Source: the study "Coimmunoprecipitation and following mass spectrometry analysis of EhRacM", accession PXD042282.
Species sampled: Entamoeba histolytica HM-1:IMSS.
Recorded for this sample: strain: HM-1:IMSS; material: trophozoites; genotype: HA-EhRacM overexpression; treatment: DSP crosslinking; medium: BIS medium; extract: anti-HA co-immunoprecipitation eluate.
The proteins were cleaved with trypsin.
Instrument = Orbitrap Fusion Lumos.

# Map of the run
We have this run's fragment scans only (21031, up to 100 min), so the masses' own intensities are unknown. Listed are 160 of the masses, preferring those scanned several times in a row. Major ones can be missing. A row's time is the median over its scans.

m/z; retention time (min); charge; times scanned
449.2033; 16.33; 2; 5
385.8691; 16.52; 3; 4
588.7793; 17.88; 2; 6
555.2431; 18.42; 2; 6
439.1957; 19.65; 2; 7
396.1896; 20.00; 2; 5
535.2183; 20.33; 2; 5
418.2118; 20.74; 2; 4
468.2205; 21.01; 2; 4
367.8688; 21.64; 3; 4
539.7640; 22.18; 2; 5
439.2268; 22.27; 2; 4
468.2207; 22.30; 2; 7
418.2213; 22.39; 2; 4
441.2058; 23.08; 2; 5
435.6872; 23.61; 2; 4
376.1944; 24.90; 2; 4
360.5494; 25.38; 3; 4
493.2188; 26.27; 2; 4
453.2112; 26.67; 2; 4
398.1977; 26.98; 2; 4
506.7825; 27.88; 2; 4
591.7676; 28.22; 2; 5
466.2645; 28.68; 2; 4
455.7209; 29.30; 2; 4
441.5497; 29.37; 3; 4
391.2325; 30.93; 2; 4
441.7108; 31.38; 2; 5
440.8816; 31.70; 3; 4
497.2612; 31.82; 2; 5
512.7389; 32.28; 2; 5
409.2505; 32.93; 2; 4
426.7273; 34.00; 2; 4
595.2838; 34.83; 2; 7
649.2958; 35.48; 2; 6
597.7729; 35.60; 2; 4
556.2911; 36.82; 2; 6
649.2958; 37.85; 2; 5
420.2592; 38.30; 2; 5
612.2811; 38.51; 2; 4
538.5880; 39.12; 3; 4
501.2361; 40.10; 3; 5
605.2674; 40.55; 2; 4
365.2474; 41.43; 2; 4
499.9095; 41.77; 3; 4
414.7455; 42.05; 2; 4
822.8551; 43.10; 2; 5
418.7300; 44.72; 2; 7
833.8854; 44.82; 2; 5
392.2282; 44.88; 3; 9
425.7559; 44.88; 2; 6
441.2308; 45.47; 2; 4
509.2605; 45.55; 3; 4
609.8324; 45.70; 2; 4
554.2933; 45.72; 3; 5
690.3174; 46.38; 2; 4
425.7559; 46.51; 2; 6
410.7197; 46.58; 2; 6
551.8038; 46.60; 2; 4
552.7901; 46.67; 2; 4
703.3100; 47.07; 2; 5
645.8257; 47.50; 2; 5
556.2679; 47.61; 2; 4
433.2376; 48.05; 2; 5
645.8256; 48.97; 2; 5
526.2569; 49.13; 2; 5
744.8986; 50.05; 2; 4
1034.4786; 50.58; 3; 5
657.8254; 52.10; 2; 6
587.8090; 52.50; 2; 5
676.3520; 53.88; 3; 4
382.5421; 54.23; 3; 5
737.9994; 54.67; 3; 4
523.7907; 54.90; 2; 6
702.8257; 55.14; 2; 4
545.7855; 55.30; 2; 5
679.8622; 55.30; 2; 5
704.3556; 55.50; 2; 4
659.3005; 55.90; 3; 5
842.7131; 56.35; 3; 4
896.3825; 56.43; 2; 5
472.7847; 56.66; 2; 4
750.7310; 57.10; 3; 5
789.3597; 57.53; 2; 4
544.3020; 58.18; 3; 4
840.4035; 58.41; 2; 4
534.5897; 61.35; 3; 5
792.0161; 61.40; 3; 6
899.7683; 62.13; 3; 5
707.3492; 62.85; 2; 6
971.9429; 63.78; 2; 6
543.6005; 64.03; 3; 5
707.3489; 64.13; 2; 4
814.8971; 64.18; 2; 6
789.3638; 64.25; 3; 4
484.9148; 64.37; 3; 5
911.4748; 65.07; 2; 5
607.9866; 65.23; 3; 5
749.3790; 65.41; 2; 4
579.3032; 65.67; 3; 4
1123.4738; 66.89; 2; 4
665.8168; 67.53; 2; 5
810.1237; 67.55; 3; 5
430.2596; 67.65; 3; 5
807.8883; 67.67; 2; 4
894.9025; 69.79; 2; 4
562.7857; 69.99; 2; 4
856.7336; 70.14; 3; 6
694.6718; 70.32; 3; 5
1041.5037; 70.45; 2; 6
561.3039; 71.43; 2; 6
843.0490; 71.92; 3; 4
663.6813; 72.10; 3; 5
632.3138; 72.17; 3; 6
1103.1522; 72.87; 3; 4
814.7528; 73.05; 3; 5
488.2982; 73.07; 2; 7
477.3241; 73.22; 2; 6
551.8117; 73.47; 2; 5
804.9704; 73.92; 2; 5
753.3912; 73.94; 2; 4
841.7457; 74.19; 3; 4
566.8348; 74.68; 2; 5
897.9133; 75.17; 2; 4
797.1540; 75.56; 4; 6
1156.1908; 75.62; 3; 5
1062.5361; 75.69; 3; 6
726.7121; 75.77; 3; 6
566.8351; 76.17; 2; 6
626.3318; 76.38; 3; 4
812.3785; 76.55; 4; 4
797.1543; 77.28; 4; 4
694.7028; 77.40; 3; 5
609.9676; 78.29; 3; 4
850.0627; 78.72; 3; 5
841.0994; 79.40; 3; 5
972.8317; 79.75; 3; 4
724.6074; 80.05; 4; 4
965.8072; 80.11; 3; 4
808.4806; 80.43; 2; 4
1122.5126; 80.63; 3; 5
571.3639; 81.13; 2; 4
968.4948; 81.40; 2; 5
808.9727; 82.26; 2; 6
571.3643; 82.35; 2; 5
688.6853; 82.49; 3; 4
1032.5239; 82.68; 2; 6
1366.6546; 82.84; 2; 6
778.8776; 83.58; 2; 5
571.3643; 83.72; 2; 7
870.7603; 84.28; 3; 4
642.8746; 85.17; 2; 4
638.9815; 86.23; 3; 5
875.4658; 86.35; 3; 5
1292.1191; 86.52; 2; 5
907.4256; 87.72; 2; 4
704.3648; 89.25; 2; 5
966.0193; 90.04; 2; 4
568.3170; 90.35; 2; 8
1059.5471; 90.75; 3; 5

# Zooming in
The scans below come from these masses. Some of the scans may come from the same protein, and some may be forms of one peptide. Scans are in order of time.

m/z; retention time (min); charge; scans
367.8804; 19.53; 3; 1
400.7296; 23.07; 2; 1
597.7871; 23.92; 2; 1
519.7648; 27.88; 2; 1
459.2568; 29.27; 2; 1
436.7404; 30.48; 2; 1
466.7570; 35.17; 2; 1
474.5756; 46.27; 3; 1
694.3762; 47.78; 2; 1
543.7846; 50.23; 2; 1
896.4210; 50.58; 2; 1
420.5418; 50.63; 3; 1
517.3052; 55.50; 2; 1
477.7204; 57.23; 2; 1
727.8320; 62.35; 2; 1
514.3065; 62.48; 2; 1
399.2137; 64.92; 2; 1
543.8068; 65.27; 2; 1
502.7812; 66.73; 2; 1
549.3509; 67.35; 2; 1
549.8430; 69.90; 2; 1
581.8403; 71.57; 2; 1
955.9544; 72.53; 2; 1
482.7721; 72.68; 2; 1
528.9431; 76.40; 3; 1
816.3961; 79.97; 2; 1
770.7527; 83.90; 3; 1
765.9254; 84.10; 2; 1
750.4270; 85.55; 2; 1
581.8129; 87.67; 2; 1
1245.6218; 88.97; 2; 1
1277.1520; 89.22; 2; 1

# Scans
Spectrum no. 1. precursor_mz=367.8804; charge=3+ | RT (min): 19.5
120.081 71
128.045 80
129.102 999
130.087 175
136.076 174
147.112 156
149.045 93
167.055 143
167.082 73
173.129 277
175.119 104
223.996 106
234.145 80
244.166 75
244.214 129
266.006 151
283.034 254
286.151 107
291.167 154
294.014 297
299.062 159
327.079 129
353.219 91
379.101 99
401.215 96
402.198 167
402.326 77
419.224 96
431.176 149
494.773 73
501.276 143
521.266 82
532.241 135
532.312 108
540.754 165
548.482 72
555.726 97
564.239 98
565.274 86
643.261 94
Assigned peaks:
y1-H2O: 129.102
y1-NH3: 130.087
y4-NH3: 402.198
y1: 147.112
y3: 291.167
y5: 532.312
y4: 419.224
y4-H2O: 401.215
b3-NH3: 353.219
y2: 234.145
y9(2+): 494.773
ID: IKQEALQGSK, probability 99%
Source protein: Diaphanous protein, homolog 1, putative (EHI_118260, C4LZ08)

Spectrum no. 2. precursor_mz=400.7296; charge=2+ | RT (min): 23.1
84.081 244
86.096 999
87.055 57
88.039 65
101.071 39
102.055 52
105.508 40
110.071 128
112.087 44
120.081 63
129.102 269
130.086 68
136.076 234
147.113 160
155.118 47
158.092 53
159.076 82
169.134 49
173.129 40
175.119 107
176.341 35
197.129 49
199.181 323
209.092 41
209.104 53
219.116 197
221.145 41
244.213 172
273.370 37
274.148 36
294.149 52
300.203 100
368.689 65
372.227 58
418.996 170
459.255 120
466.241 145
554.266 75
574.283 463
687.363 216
Assigned peaks:
L/I immonium: 86.096
y6: 574.283
a2: 199.181
y1-H2O: 129.102
K-NH3 immonium: 84.081
y7: 687.363
y1: 147.113
y5: 459.255
y1-NH3: 130.086
D immonium: 88.039
y4: 372.227
ID: IIDSGPAK, probability 99%
Source protein: AMP deaminase, putative (EHI_120890, C4M7Q5)

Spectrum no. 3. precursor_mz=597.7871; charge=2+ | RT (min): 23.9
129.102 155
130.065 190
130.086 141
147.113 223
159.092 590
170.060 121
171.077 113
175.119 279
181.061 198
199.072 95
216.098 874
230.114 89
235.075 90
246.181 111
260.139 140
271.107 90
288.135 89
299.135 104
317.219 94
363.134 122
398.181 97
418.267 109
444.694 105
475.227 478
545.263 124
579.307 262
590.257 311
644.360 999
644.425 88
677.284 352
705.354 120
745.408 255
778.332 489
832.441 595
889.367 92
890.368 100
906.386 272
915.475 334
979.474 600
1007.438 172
Assigned peaks:
y6: 644.360
b2: 216.098
y9: 979.474
y8: 832.441
y9-CH4SO: 915.475
y7: 745.408
y1: 147.113
y1-H2O: 129.102
y1-NH3: 130.086
y10-H2O(2+): 545.263
b3: 363.134
y2: 246.181
y4: 418.267
b3-CH4SO: 299.135
b2-NH3: 199.072
y3: 317.219
int(M[Oxidation]S): 235.075
ID: SQM[Oxidation]STPETAVK, probability 99%
Source protein: Diaphanous protein, homolog 1, putative (EHI_118260, C4LZ08)

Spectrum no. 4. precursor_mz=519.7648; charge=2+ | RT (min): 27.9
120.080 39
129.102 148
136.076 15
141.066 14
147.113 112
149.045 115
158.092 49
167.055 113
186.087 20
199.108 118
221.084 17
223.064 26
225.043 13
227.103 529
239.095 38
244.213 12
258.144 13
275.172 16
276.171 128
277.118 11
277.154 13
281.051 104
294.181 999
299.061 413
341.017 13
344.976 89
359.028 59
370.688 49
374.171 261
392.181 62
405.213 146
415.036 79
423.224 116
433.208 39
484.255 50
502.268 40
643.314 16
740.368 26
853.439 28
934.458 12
Assigned peaks:
b4: 374.171
y1-H2O: 129.102
y1: 147.113
a2: 158.092
y7: 853.439
b2: 186.087
y2: 275.172
Y immonium: 136.076
y2-NH3: 258.144
ID: NASTNYIQK, probability 90%
Source protein: Diaphanous protein, homolog 1, putative (EHI_118260, C4LZ08)

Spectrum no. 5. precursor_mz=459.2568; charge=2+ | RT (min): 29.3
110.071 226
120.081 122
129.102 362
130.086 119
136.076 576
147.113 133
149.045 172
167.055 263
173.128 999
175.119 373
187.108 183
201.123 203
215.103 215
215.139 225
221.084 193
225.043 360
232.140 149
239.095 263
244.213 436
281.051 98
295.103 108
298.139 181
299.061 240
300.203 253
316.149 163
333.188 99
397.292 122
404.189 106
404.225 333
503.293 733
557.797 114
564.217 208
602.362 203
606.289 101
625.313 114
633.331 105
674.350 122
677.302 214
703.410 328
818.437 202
Assigned peaks:
y5: 503.293
y1: 175.119
y4: 404.225
y7: 703.410
b2: 215.103
y6: 602.362
y8: 818.437
a2: 187.108
b3-H2O: 298.139
b3: 316.149
y3: 333.188
ID: VDTVVAASR, probability 99%
Source protein: AMP deaminase, putative (EHI_120890, C4M7Q5)

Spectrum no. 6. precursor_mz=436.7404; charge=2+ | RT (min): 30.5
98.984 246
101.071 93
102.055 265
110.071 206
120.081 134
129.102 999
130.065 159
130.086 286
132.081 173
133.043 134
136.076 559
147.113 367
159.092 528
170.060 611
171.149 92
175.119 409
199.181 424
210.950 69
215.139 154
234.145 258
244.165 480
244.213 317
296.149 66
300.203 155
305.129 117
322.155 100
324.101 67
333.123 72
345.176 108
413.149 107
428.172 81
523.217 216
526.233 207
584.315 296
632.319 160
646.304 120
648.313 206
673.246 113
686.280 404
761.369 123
Assigned peaks:
y1-H2O: 129.102
y2: 244.165
a2: 199.181
y1: 147.113
y1-NH3: 130.086
y6: 646.304
ID: ILTDADPK, probability 90%
Source protein: 4Fe-4S ferredoxin-type domain-containing protein (EHI_194430, C4LZV6)

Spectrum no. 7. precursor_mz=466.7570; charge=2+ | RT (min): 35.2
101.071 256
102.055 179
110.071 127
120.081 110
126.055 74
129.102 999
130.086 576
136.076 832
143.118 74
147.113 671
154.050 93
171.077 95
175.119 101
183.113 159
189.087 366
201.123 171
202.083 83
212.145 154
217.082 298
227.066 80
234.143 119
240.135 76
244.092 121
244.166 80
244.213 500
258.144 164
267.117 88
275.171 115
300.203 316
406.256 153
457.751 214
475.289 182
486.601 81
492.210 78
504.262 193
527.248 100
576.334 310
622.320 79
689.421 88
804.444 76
Assigned peaks:
y1-H2O: 129.102
y1: 147.113
y1-NH3: 130.086
y5: 576.334
a1: 101.071
parent-H2O(2+): 457.751
y4: 475.289
y2-NH3: 258.144
b2: 244.092
y2: 275.171
b5-H2O: 527.248
y6: 689.421
b2-NH3: 227.066
y7: 804.444
ID: QDLTSLQK, probability 99%
Source protein: Diaphanous protein, homolog 1, putative (EHI_118260, C4LZ08)

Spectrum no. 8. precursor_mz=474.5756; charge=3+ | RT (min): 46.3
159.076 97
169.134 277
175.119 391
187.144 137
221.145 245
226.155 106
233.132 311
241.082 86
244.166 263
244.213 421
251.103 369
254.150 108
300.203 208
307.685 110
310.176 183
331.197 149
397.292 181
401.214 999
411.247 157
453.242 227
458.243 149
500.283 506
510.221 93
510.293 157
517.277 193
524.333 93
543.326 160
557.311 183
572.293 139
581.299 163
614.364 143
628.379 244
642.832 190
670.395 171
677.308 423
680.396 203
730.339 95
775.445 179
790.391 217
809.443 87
Assigned peaks:
y3: 401.214
y4: 500.283
y1: 175.119
a2: 233.132
y5: 628.379
parent-CH4SO(3+): 453.242
y6: 775.445
y9(2+): 581.299
y9-H2O(2+): 572.293
b6-CH4SO: 730.339
ID: M[Oxidation]IEEQFKVPER, probability 99%
Source protein: Diaphanous protein, homolog 1, putative (EHI_118260, C4LZ08)

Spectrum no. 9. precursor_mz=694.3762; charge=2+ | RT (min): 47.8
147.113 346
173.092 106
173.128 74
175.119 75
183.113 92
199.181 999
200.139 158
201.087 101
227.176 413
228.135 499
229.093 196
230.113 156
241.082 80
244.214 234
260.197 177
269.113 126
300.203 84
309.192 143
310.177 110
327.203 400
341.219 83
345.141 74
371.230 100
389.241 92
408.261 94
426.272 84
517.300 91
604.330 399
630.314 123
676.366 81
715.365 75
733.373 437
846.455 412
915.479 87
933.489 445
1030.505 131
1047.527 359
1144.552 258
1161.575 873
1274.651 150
Assigned peaks:
a2: 199.181
y10: 1161.575
int(LN): 228.135
y8: 933.489
y6: 733.373
b2: 227.176
y7: 846.455
y5: 604.330
y9: 1047.527
y1: 147.113
y10-NH3: 1144.552
int(NN): 229.093
y2: 260.197
int(LN-CO): 200.139
y11: 1274.651
y9-NH3: 1030.505
y3-H2O: 371.230
y3: 389.241
y4: 517.300
y8-H2O: 915.479
b3: 341.219
y6-H2O: 715.365
int(ESQ): 345.141
ID: ILNNSLESQEIK, probability 99%
Source protein: AMP deaminase, putative (EHI_120890, C4M7Q5)

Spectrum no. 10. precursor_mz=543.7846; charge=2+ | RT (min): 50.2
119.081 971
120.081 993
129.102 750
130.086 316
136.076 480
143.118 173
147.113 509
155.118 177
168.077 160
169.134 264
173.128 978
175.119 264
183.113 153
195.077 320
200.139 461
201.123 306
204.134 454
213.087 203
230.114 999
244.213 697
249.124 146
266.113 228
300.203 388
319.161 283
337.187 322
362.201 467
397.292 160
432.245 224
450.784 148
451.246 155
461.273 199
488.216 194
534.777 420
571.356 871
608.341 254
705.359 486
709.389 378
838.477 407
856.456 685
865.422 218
Assigned peaks:
y1-H2O: 129.102
y1: 147.113
y6: 705.359
y2: 204.134
parent-H2O(2+): 534.777
y1-NH3: 130.086
y3: 319.161
b3-NH3: 266.113
y4: 432.245
b8-H2O: 865.422
b2-H2O: 168.077
y8(2+): 451.246
ID: QGPVC[Carbamidomethyl]ILDGK, probability 99%
Source protein: Diaphanous protein, homolog 1, putative (EHI_118260, C4LZ08)
Probably mixed in: TQFTFVSQK, charge 2, m/z 543.29; its peaks: b2 230.114, y3 362.201, y4 461.273, y5 608.341, y6 709.389, y7 856.456

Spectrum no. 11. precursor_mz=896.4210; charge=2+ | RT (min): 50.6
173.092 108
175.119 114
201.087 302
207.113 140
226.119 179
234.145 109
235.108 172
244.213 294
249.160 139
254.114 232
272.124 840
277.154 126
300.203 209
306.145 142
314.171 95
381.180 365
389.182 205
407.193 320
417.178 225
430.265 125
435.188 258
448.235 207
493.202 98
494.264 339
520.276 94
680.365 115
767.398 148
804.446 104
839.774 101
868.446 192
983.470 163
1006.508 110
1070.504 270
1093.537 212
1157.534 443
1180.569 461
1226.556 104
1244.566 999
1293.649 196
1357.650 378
Assigned peaks:
y12: 1244.566
b3: 272.124
y12-CH4SO: 1180.569
y11: 1157.534
y13: 1357.650
y3: 381.180
y4: 494.264
a4: 407.193
b2: 201.087
y10: 1070.504
b4: 435.188
b3-H2O: 254.114
b4-H2O: 417.178
y11-CH4SO: 1093.537
y13-CH4SO: 1293.649
y8: 868.446
int(AY): 235.108
y9: 983.470
y7: 767.398
int(AAY): 306.145
int(AY-CO): 207.113
int(YL-CO): 249.160
int(YL): 277.154
y4-CH4SO: 430.265
y6: 680.365
y10-CH4SO: 1006.508
y2: 234.145
a2: 173.092
y12-H2O: 1226.556
y8-CH4SO: 804.446
ID: EAAYLSSSDTSSVIM[Oxidation]SK, probability 99%
Source protein: Diaphanous protein, homolog 1, putative (EHI_118260, C4LZ08)

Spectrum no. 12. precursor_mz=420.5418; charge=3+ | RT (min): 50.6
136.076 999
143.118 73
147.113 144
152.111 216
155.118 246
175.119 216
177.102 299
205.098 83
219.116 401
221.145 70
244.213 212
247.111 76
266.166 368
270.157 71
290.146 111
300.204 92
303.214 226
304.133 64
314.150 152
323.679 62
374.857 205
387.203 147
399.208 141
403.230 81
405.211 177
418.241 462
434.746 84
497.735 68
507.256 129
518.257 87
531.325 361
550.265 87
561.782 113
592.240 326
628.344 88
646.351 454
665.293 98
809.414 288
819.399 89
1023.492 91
Assigned peaks:
Y immonium: 136.076
y3: 418.241
y5: 646.351
a2: 219.116
y4(2+): 266.166
y4: 531.325
int(GF-CO): 177.102
y6: 809.414
y2: 303.214
y2(2+): 152.111
y6(2+): 405.211
b4-CH4SO: 387.203
y1: 147.113
parent-CH4SO(3+): 399.208
y8(2+): 507.256
b6-CH4SO: 665.293
y5-H2O: 628.344
b5-CH4SO: 550.265
int(GF): 205.098
b2: 247.111
b3: 304.133
y5(2+): 323.679
ID: M[Oxidation]VGFYDLDRK, probability 99%
Source protein: Diaphanous protein, homolog 1, putative (EHI_118260, C4LZ08)

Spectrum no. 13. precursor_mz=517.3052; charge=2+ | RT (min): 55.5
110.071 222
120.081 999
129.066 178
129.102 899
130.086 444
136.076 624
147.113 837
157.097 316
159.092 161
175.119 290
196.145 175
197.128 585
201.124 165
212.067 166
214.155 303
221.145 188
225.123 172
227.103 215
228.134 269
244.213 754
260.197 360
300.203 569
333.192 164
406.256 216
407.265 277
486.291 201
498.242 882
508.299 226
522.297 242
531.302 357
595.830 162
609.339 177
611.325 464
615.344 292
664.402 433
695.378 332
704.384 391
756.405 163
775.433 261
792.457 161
Assigned peaks:
F immonium: 120.081
y1-H2O: 129.102
y1: 147.113
y1-NH3: 130.086
y6: 664.402
y2: 260.197
a2: 214.155
y3: 407.265
y7-NH3: 775.433
parent-H2O(2+): 508.299
b6-H2O: 609.339
b2-NH3: 225.123
b7-H2O: 756.405
y7: 792.457
ID: QLQGTVFLK, probability 99%
Source protein: Diaphanous protein, homolog 1, putative (EHI_118260, C4LZ08)

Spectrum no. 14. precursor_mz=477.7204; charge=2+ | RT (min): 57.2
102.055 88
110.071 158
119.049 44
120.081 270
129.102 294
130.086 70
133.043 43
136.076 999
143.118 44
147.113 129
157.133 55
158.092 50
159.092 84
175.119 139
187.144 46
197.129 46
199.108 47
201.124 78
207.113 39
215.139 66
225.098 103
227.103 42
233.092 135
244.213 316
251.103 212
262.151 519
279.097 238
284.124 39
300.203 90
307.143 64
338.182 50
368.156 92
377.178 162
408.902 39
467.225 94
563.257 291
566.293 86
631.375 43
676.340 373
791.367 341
Assigned peaks:
Y immonium: 136.076
y2: 262.151
y5: 676.340
y6: 791.367
y4: 563.257
b2: 279.097
a2: 251.103
y3: 377.178
y1: 175.119
W immonium: 159.092
y1-NH3: 158.092
ID: YDLWDSR, probability 99%
Source protein: AMP deaminase, putative (EHI_120890, C4M7Q5)
Probably mixed in: TEHVVIPEGVTIEINKK, charge 4, m/z 477.27; its peaks: y1 147.113, b3 368.156, b4 467.225, b5 566.293, y5 631.375

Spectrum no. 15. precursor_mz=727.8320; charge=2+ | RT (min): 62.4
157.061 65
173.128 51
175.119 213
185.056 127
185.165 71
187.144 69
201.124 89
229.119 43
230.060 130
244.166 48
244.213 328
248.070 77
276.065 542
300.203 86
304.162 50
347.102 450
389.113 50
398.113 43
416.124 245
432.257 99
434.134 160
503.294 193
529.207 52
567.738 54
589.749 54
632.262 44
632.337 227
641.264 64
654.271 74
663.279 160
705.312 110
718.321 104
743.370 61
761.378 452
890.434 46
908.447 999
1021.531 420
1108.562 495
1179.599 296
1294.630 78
Assigned peaks:
y8: 908.447
b2: 276.065
y10: 1108.562
y7: 761.378
b3: 347.102
y9: 1021.531
y11: 1179.599
b4-H2O: 416.124
y6: 632.337
y1: 175.119
y5: 503.294
b4: 434.134
y4: 432.257
int(SL): 201.124
y12: 1294.630
a2: 248.070
y7-H2O: 743.370
b5-H2O: 529.207
int(SL-CO): 173.128
y8-H2O: 890.434
ID: C[Carbamidomethyl]DASLFEEASAVR, probability 99%
Source protein: Diaphanous protein, homolog 1, putative (EHI_118260, C4LZ08)

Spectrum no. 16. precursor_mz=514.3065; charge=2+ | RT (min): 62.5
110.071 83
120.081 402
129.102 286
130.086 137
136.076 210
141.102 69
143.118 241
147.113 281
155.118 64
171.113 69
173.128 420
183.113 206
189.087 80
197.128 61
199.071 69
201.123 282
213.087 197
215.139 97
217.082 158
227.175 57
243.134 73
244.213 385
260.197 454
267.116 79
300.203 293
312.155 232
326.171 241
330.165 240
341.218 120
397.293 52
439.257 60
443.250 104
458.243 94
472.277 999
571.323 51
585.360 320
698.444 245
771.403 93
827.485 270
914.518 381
Assigned peaks:
y4: 472.277
y2: 260.197
a2: 173.128
y8: 914.518
y5: 585.360
y1-H2O: 129.102
b2: 201.123
y1: 147.113
y7: 827.485
y6: 698.444
int(LPD): 326.171
b3: 330.165
b3-H2O: 312.155
b2-H2O: 183.113
int(PD): 213.087
int(SE): 217.082
y1-NH3: 130.086
b4: 443.250
int(EI-CO): 215.139
int(SE-CO): 189.087
int(EI): 243.134
int(SE-H2O): 199.071
int(ILPD): 439.257
int(IL): 227.175
ID: LSEILPDIK, probability 99%
Source protein: Diaphanous protein, homolog 1, putative (EHI_118260, C4LZ08)

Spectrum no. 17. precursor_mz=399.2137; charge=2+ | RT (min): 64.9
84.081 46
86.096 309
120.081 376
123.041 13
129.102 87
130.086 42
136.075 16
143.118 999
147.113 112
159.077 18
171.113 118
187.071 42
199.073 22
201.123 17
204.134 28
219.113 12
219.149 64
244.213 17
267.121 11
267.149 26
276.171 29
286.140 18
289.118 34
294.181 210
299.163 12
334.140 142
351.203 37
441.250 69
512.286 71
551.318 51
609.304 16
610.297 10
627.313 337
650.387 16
Assigned peaks:
a2: 143.118
F immonium: 120.081
y5: 627.313
L/I immonium: 86.096
y2: 294.181
int(DAF): 334.140
b2: 171.113
y1: 147.113
y1-H2O: 129.102
y4: 512.286
y3: 441.250
K-NH3 immonium: 84.081
y1-NH3: 130.086
int(DA): 187.071
y2-H2O: 276.171
b3: 286.140
int(DA-CO): 159.077
y5-H2O: 609.304
int(AF): 219.113
ID: GIDAFFK, probability 99%
Source protein: Diaphanous protein, homolog 1, putative (EHI_118260, C4LZ08)

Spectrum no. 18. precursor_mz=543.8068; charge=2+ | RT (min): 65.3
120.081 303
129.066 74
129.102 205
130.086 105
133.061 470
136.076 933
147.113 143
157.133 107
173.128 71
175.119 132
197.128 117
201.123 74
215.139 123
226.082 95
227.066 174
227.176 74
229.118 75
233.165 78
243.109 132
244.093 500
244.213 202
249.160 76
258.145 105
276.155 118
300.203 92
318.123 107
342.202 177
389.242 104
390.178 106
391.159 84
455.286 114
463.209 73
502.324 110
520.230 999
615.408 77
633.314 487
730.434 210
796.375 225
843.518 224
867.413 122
Assigned peaks:
b2: 244.093
y7: 843.518
y6: 730.434
y1-H2O: 129.102
int(LDI): 342.202
b2-NH3: 227.066
y1: 147.113
y2: 276.155
int(LDIL): 455.286
y4: 502.324
y1-NH3: 130.086
y2-H2O: 258.145
y3: 389.242
b2-H2O: 226.082
y5: 615.408
ID: DQLDILIEK, probability 99%
Source protein: Diaphanous protein, homolog 1, putative (EHI_118260, C4LZ08)
Probably mixed in: NQFISTAAYLGQC[Carbamidomethyl]R, charge 3, m/z 543.60; its peaks: y1 175.119, b2 243.109, b3 390.178, y3 463.209, y4 520.230, y5 633.314, y6 796.375, y7 867.413

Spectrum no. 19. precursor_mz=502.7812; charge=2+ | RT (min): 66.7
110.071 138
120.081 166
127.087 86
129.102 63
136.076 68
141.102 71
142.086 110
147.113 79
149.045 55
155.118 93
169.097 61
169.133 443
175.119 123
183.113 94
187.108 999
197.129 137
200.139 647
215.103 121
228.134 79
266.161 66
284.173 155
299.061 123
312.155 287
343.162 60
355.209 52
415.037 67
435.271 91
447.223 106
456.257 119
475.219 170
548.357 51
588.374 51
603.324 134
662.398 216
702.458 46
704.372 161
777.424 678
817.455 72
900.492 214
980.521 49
Assigned peaks:
y6: 777.424
a2: 200.139
y5: 662.398
F immonium: 120.081
y1: 175.119
y3: 435.271
b2: 228.134
b3: 343.162
y4: 548.357
ID: NIDNIFLR, probability 99%
Source protein: Diaphanous protein, homolog 1, putative (EHI_118260, C4LZ08)
Probably mixed in: DVPVDYLTFTAHK, charge 3, m/z 502.59; its peaks: y1 147.113, b2 215.103, y2 284.173, b3 312.155, y3 355.209, y4 456.257, y5 603.324, y6 704.372, y7 817.455, y8 980.521

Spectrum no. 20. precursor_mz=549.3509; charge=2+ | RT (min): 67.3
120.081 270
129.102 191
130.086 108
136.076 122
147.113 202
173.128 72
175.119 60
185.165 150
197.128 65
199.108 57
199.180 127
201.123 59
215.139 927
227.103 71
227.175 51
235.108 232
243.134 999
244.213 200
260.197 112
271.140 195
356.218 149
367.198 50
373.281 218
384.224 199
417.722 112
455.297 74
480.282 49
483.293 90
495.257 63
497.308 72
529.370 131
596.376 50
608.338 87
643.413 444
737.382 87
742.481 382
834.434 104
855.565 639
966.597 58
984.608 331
Assigned peaks:
b2: 243.134
a2: 215.139
y8: 855.565
y6: 643.413
y7: 742.481
y9: 984.608
y3: 373.281
y1: 147.113
int(LVNG): 384.224
int(VNG): 271.140
y1-H2O: 129.102
b3: 356.218
y5: 529.370
int(LL-CO): 199.180
y2: 260.197
y1-NH3: 130.086
b6-H2O: 608.338
y9-H2O: 966.597
int(LL): 227.175
ID: IELVNGVLLK, probability 99%
Source protein: Diaphanous protein, homolog 1, putative (EHI_118260, C4LZ08)

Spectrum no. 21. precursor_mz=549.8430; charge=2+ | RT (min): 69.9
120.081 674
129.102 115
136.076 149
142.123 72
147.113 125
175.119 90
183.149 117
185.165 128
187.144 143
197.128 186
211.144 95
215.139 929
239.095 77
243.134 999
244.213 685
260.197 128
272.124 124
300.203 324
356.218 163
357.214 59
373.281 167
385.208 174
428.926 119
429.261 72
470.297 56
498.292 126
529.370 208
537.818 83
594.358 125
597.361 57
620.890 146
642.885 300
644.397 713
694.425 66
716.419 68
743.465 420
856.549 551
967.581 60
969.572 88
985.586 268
Compared with scan 20, this peptide measures about 0.98 Da heavier. The peaks in common include that scan's b2, b3, y1, y2, y3 and y5. Moved by the same mass: scan 20's y6 to 644.397, y7 to 743.465, y8 to 856.549, y9 to 985.586.
Assigned peaks:
b2: 243.134
a2: 215.139
y6: 644.397
y8: 856.549
y7: 743.465
y9: 985.586
y5: 529.370
int(LVN[Deamidated]G): 385.208
y3: 373.281
b3: 356.218
y2: 260.197
y1: 147.113
int(VN[Deamidated]G): 272.124
y1-H2O: 129.102
y9-H2O: 967.581
ID: IELVN[Deamidated]GVLLK, probability 99%
Source protein: Diaphanous protein, homolog 1, putative (EHI_118260, C4LZ08)

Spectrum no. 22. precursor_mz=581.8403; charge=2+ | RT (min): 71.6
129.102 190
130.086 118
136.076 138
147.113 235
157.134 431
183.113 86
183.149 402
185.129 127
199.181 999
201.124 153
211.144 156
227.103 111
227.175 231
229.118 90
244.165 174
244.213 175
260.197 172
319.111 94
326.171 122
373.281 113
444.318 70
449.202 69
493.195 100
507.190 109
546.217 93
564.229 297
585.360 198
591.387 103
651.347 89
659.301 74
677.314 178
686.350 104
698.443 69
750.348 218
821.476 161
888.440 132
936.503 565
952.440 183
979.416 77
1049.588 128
Assigned peaks:
a2: 199.181
y8: 936.503
y1: 147.113
b2: 227.175
y1-H2O: 129.102
y2: 260.197
y7: 821.476
y9: 1049.588
y1-NH3: 130.086
y3: 373.281
y5: 591.387
int(DTEF): 493.195
y4: 444.318
int(TEFA): 449.202
ID: LLDTEFAIIK, probability 99%
Source protein: AMP deaminase, putative (EHI_120890, C4M7Q5)

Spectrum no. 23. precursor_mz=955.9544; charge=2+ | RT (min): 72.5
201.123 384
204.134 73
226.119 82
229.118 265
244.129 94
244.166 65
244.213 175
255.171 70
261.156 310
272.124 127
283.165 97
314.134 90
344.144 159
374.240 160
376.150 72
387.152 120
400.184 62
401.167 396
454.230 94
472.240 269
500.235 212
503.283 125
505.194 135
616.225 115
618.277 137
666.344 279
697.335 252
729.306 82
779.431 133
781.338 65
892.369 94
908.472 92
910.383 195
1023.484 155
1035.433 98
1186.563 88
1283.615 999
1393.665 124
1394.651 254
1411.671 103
Assigned peaks:
y11: 1283.615
b4: 401.167
a2: 201.123
y3: 261.156
y6: 666.344
a5: 472.240
b2: 229.118
y12-NH3: 1394.651
y12-H2O(2+): 697.335
b5: 500.235
y4: 374.240
b3: 344.144
int(PYDEI): 618.277
int(PYDE): 505.194
y7: 779.431
int(DGV): 272.124
y5: 503.283
y12-H2O: 1393.665
y12: 1411.671
y3-NH3: 244.129
y8: 908.472
y10: 1186.563
int(QP): 226.119
y2: 204.134
int(PYD): 376.150
int(PYDEIY): 781.338
int(DGVQ): 400.184
ID: DLDGVQPYDEIYEIGGK, probability 99%
Source protein: Diaphanous protein, homolog 1, putative (EHI_118260, C4LZ08)

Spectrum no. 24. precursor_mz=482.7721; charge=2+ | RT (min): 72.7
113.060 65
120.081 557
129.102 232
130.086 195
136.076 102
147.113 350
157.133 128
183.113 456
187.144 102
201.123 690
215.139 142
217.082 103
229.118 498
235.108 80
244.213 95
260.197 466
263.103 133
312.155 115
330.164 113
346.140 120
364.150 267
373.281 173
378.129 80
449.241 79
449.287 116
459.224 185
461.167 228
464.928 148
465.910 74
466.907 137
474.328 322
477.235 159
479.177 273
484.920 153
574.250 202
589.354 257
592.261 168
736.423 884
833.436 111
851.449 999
Assigned peaks:
y7: 851.449
y6: 736.423
a2: 201.123
F immonium: 120.081
b2: 229.118
y2: 260.197
y1: 147.113
y4: 474.328
int(DFDT): 479.177
int(FDT): 364.150
y5: 589.354
y1-H2O: 129.102
b5-H2O: 574.250
y1-NH3: 130.086
y3: 373.281
b5: 592.261
int(FDTL): 477.235
int(TL): 215.139
int(DF): 263.103
int(FDT-H2O): 346.140
int(DTL-H2O): 312.155
int(DTL): 330.164
y7-H2O: 833.436
int(DT): 217.082
int(TL-CO): 187.144
int(DF-CO): 235.108
int(DFD): 378.129
ID: LDFDTLLK, probability 99%
Source protein: AMP deaminase, putative (EHI_120890, C4M7Q5)

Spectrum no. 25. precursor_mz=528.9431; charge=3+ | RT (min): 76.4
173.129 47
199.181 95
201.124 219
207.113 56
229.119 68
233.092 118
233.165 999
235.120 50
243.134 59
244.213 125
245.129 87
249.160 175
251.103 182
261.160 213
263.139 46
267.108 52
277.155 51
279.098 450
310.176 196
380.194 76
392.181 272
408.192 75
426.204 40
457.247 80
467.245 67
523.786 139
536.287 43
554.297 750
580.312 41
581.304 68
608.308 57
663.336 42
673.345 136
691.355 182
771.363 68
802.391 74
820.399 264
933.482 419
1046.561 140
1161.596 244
Assigned peaks:
a2: 233.165
y4: 554.297
int(YD): 279.098
y7: 933.482
int(LYD): 392.181
y6: 820.399
y9: 1161.596
int(DI-CO): 201.124
b2: 261.160
y2: 310.176
y5: 691.355
int(YD-CO): 251.103
int(LY-CO): 249.160
y8: 1046.561
y8(2+): 523.786
int(PF): 245.129
y3: 457.247
int(IEH): 380.194
int(PFY): 408.192
y6-H2O: 802.391
int(DI): 229.119
y9(2+): 581.304
y7(2+): 467.245
int(IE): 243.134
int(EH): 267.108
int(LY): 277.155
int(HP): 235.120
y4-H2O: 536.287
ID: FLYDIIEHPFYK, probability 99%
Source protein: AMP deaminase, putative (EHI_120890, C4M7Q5)

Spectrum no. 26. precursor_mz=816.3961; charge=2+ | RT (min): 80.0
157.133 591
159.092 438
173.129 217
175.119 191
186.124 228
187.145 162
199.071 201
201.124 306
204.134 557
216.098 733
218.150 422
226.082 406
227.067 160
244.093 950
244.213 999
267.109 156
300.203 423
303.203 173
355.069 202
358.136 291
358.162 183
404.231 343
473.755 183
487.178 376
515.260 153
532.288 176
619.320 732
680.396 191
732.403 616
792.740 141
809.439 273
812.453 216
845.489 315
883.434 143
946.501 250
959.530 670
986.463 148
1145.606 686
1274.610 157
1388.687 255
Assigned peaks:
b2: 244.093
a2: 216.098
y5: 619.320
y9: 1145.606
y8: 959.530
y6: 732.403
W immonium: 159.092
y2: 218.150
b2-H2O: 226.082
b4: 487.178
y3: 404.231
y7: 845.489
y2-NH3: 201.124
b3: 358.136
y11: 1388.687
y4: 532.288
b2-NH3: 227.067
y4-NH3: 515.260
ID: NENEWNLLSQWAK, probability 99%
Source protein: AMP deaminase, putative (EHI_120890, C4M7Q5)
Probably mixed in: ALGDKDIVC[Carbamidomethyl]ADDLIHEIYTVGK, charge 3, m/z 815.75; its peaks: y2 204.134, y3 303.203, y6 680.396, y7 809.439, b8 812.453, y8 946.501

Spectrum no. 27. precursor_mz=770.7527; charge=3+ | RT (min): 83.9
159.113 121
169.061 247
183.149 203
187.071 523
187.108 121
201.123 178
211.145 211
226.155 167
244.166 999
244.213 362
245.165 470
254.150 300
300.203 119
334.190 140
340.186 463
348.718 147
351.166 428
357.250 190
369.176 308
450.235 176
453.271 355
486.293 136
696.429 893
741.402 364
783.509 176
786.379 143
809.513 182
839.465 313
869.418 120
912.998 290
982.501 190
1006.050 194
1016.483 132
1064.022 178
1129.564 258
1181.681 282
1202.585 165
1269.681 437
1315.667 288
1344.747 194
Assigned peaks:
y2: 244.166
y6: 696.429
b2: 187.071
int(PIE): 340.186
y13(2+): 741.402
int(IPIE): 453.271
y15(2+): 839.465
b4-H2O: 369.176
y11: 1181.681
b10: 1129.564
b2-H2O: 169.061
int(IP): 211.145
int(IP-CO): 183.149
y18(2+): 1006.050
y12: 1344.747
y3: 357.250
y7: 809.513
int(IS): 201.123
y2-H2O: 226.155
y6(2+): 348.718
int(PVH): 334.190
y4: 486.293
int(SV): 187.108
int(SV-CO): 159.113
ID: EGISVFPVHYSDGIIPIELPK, probability 99%
Source protein: AMP deaminase, putative (EHI_120890, C4M7Q5)

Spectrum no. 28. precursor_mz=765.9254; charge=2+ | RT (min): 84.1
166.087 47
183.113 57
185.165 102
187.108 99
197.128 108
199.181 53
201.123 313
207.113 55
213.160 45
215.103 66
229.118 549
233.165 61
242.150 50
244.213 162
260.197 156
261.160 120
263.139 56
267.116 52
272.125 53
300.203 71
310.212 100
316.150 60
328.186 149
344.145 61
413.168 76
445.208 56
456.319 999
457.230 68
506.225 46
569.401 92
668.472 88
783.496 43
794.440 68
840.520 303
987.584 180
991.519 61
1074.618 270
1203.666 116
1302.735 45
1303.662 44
Assigned peaks:
y4: 456.319
b2: 229.118
a2: 201.123
y8: 840.520
y10: 1074.618
y9: 987.584
y2: 260.197
b3: 328.186
y11: 1203.666
int(PV): 197.128
int(VI-CO): 185.165
int(VIP): 310.212
int(DV-CO): 187.108
y5: 569.401
y6: 668.472
b4: 457.230
int(DV): 215.103
int(DVE): 344.145
int(VES): 316.150
int(GDV): 272.125
y12: 1302.735
int(VI): 213.160
y7: 783.496
ID: IDVESFGDVIPVLK, probability 99%
Source protein: 4Fe-4S ferredoxin-type domain-containing protein (EHI_194430, C4LZV6)

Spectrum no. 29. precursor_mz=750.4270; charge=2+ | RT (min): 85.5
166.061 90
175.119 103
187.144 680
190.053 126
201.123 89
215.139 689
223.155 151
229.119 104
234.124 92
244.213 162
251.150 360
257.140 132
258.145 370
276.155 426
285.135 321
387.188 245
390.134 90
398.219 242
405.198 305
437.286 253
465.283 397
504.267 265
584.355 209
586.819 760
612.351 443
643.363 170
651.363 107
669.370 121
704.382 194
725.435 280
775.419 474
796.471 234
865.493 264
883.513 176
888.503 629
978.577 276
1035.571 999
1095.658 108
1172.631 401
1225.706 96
Assigned peaks:
y9: 1035.571
y10(2+): 586.819
b2: 215.139
a2: 187.144
y8: 888.503
y7: 775.419
b5: 612.351
y2: 276.155
y10: 1172.631
b4: 465.283
y2-H2O: 258.145
int(LH): 251.150
int(HF): 285.135
y3: 405.198
b6: 725.435
b9-H2O: 978.577
y4: 504.267
b8-H2O: 865.493
a4: 437.286
y3-H2O: 387.188
int(LHF): 398.219
b7: 796.471
a5: 584.355
y6: 704.382
y11(2+): 643.363
int(LH-CO): 223.155
int(HF-CO): 257.140
b10: 1095.658
int(VE): 229.119
int(SI): 201.123
ID: TLLHFIASIVEEK, probability 99%
Source protein: Diaphanous protein, homolog 1, putative (EHI_118260, C4LZ08)

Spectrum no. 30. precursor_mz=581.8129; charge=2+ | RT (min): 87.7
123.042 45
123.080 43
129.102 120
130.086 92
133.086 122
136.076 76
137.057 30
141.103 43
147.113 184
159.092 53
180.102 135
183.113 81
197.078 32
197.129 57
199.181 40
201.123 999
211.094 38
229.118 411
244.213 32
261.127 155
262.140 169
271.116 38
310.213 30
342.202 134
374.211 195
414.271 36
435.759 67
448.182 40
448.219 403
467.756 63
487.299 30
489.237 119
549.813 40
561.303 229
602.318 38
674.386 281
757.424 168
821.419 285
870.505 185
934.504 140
Assigned peaks:
a2: 201.123
b2: 229.118
y3: 448.219
y6: 821.419
y5: 674.386
y4: 561.303
int(LLM[Oxidation]): 374.211
y7-CH4SO: 870.505
y1: 147.113
y2: 262.140
y6-CH4SO: 757.424
int(LM[Oxidation]): 261.127
y7: 934.504
b3: 342.202
y1-H2O: 129.102
b4: 489.237
y1-NH3: 130.086
y7-CH4SO(2+): 435.759
y7(2+): 467.756
W immonium: 159.092
parent-CH4SO(2+): 549.813
b5: 602.318
ID: DLLM[Oxidation]LIWDK, probability 99%
Source protein: AMP deaminase, putative (EHI_120890, C4M7Q5)

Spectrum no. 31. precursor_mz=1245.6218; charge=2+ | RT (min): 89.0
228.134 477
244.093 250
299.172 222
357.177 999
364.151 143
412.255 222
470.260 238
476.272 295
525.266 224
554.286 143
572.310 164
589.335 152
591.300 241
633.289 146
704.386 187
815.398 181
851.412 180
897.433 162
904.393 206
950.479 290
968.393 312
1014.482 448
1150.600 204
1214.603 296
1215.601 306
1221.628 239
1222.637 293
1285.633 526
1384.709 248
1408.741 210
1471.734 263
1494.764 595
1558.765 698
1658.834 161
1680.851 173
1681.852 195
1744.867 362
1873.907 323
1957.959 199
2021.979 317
Assigned peaks:
b3: 357.177
y14: 1558.765
y14-CH4SO: 1494.764
y11: 1285.633
b2: 228.134
y8: 1014.482
y16: 1744.867
y17: 1873.907
y10+i: 1215.601
y10: 1214.603
y4: 476.272
y8-CH4SO: 950.479
y13: 1471.734
int(NE): 244.093
y12: 1384.709
y5: 591.300
b4: 470.260
y10-CH4SO: 1150.600
y6: 704.386
b7-H2O: 815.398
y7: 851.412
int(FES): 364.151
ID: LNELFESVSSVASLYM[Oxidation]IDSELK, probability 99%
Source protein: Diaphanous protein, homolog 1, putative (EHI_118260, C4LZ08)

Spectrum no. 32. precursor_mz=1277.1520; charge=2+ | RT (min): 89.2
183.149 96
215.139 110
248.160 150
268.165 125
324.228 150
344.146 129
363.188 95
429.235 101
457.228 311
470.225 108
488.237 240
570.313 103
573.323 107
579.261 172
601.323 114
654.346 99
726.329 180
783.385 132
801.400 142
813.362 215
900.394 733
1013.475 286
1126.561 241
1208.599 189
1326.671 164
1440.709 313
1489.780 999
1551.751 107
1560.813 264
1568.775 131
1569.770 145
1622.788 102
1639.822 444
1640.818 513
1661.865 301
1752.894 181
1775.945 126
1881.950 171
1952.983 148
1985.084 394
Assigned peaks:
y8: 900.394
y15+i: 1640.818
y15: 1639.822
y13: 1440.709
y9: 1013.475
y10: 1126.561
b5: 488.237
y7: 813.362
y16: 1752.894
y6: 726.329
y5: 579.261
y17: 1881.950
y12: 1326.671
y2: 248.160
y18: 1952.983
y14+i: 1569.770
b8: 801.400
b8-H2O: 783.385
y14: 1568.775
b3-H2O: 268.165
b6: 601.323
b2: 215.139
b5-H2O: 470.225
y14-NH3: 1551.751
a6: 573.323
y15-NH3: 1622.788
b7-H2O: 654.346
y3: 363.188
ID: LTASDIAEIAQNSLLISSFSEDTK, probability 99%
Source protein: AMP deaminase, putative (EHI_120890, C4M7Q5)

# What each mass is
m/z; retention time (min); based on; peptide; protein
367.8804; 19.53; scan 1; IKQEALQGSK; Diaphanous protein, homolog 1, putative (C4LZ08)
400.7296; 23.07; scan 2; IIDSGPAK; AMP deaminase, putative (C4M7Q5)
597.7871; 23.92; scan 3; SQM[Oxidation]STPETAVK; Diaphanous protein, homolog 1, putative (C4LZ08)
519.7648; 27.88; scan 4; NASTNYIQK; Diaphanous protein, homolog 1, putative (C4LZ08)
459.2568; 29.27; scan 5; VDTVVAASR; AMP deaminase, putative (C4M7Q5)
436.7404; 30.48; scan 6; ILTDADPK; 4Fe-4S ferredoxin-type domain-containing protein (C4LZV6)
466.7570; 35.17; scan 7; QDLTSLQK; Diaphanous protein, homolog 1, putative (C4LZ08)
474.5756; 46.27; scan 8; M[Oxidation]IEEQFKVPER; Diaphanous protein, homolog 1, putative (C4LZ08)
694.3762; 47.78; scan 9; ILNNSLESQEIK; AMP deaminase, putative (C4M7Q5)
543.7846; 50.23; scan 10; QGPVC[Carbamidomethyl]ILDGK; Diaphanous protein, homolog 1, putative (C4LZ08)
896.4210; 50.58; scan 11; EAAYLSSSDTSSVIM[Oxidation]SK; Diaphanous protein, homolog 1, putative (C4LZ08)
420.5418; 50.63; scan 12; M[Oxidation]VGFYDLDRK; Diaphanous protein, homolog 1, putative (C4LZ08)
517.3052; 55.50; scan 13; QLQGTVFLK; Diaphanous protein, homolog 1, putative (C4LZ08)
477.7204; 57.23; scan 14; YDLWDSR; AMP deaminase, putative (C4M7Q5)
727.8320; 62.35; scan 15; C[Carbamidomethyl]DASLFEEASAVR; Diaphanous protein, homolog 1, putative (C4LZ08)
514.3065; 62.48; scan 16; LSEILPDIK; Diaphanous protein, homolog 1, putative (C4LZ08)
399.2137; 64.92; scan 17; GIDAFFK; Diaphanous protein, homolog 1, putative (C4LZ08)
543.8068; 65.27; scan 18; DQLDILIEK; Diaphanous protein, homolog 1, putative (C4LZ08)
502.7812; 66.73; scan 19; NIDNIFLR; Diaphanous protein, homolog 1, putative (C4LZ08)
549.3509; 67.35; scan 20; IELVNGVLLK; Diaphanous protein, homolog 1, putative (C4LZ08)
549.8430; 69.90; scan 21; IELVN[Deamidated]GVLLK; Diaphanous protein, homolog 1, putative (C4LZ08)
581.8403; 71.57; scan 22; LLDTEFAIIK; AMP deaminase, putative (C4M7Q5)
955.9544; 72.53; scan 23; DLDGVQPYDEIYEIGGK; Diaphanous protein, homolog 1, putative (C4LZ08)
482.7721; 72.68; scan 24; LDFDTLLK; AMP deaminase, putative (C4M7Q5)
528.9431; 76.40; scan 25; FLYDIIEHPFYK; AMP deaminase, putative (C4M7Q5)
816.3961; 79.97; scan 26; NENEWNLLSQWAK; AMP deaminase, putative (C4M7Q5)
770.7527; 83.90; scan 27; EGISVFPVHYSDGIIPIELPK; AMP deaminase, putative (C4M7Q5)
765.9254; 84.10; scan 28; IDVESFGDVIPVLK; 4Fe-4S ferredoxin-type domain-containing protein (C4LZV6)
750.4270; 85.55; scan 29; TLLHFIASIVEEK; Diaphanous protein, homolog 1, putative (C4LZ08)
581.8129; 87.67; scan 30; DLLM[Oxidation]LIWDK; AMP deaminase, putative (C4M7Q5)
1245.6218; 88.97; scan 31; LNELFESVSSVASLYM[Oxidation]IDSELK; Diaphanous protein, homolog 1, putative (C4LZ08)
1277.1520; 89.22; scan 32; LTASDIAEIAQNSLLISSFSEDTK; AMP deaminase, putative (C4M7Q5)

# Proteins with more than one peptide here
- Scans 1, 3, 4, 7, 8, 10, 11, 12, 13, 15, 16, 17, 18, 19, 20, 21, 23, 29 and 31: 18 peptides of Diaphanous protein, homolog 1, putative (EHI_118260, C4LZ08). These scans cover residues 121-129, 143-153, 174-182, 188-194, 259-268, 333-340, 434-450, 460-486, 490-511, 554-563, 571-578, 759-767, 780-790, 802-811, 838-850, 912-920 and 980-992 of its 1176 residues.
- Scans 2, 5, 9, 14, 22, 24, 25, 26, 27, 30 and 32: 11 peptides of AMP deaminase, putative (EHI_120890, C4M7Q5). These scans cover residues 138-158, 202-209, 368-380, 654-663, 840-851, 863-871, 877-885, 943-949, 1197-1208, 1246-1269 and 1297-1304 of its 1327 residues.
- Scans 6 and 28: 2 peptides of 4Fe-4S ferredoxin-type domain-containing protein (EHI_194430, C4LZV6). These scans cover residues 67-80 and 121-128 of its 189 residues.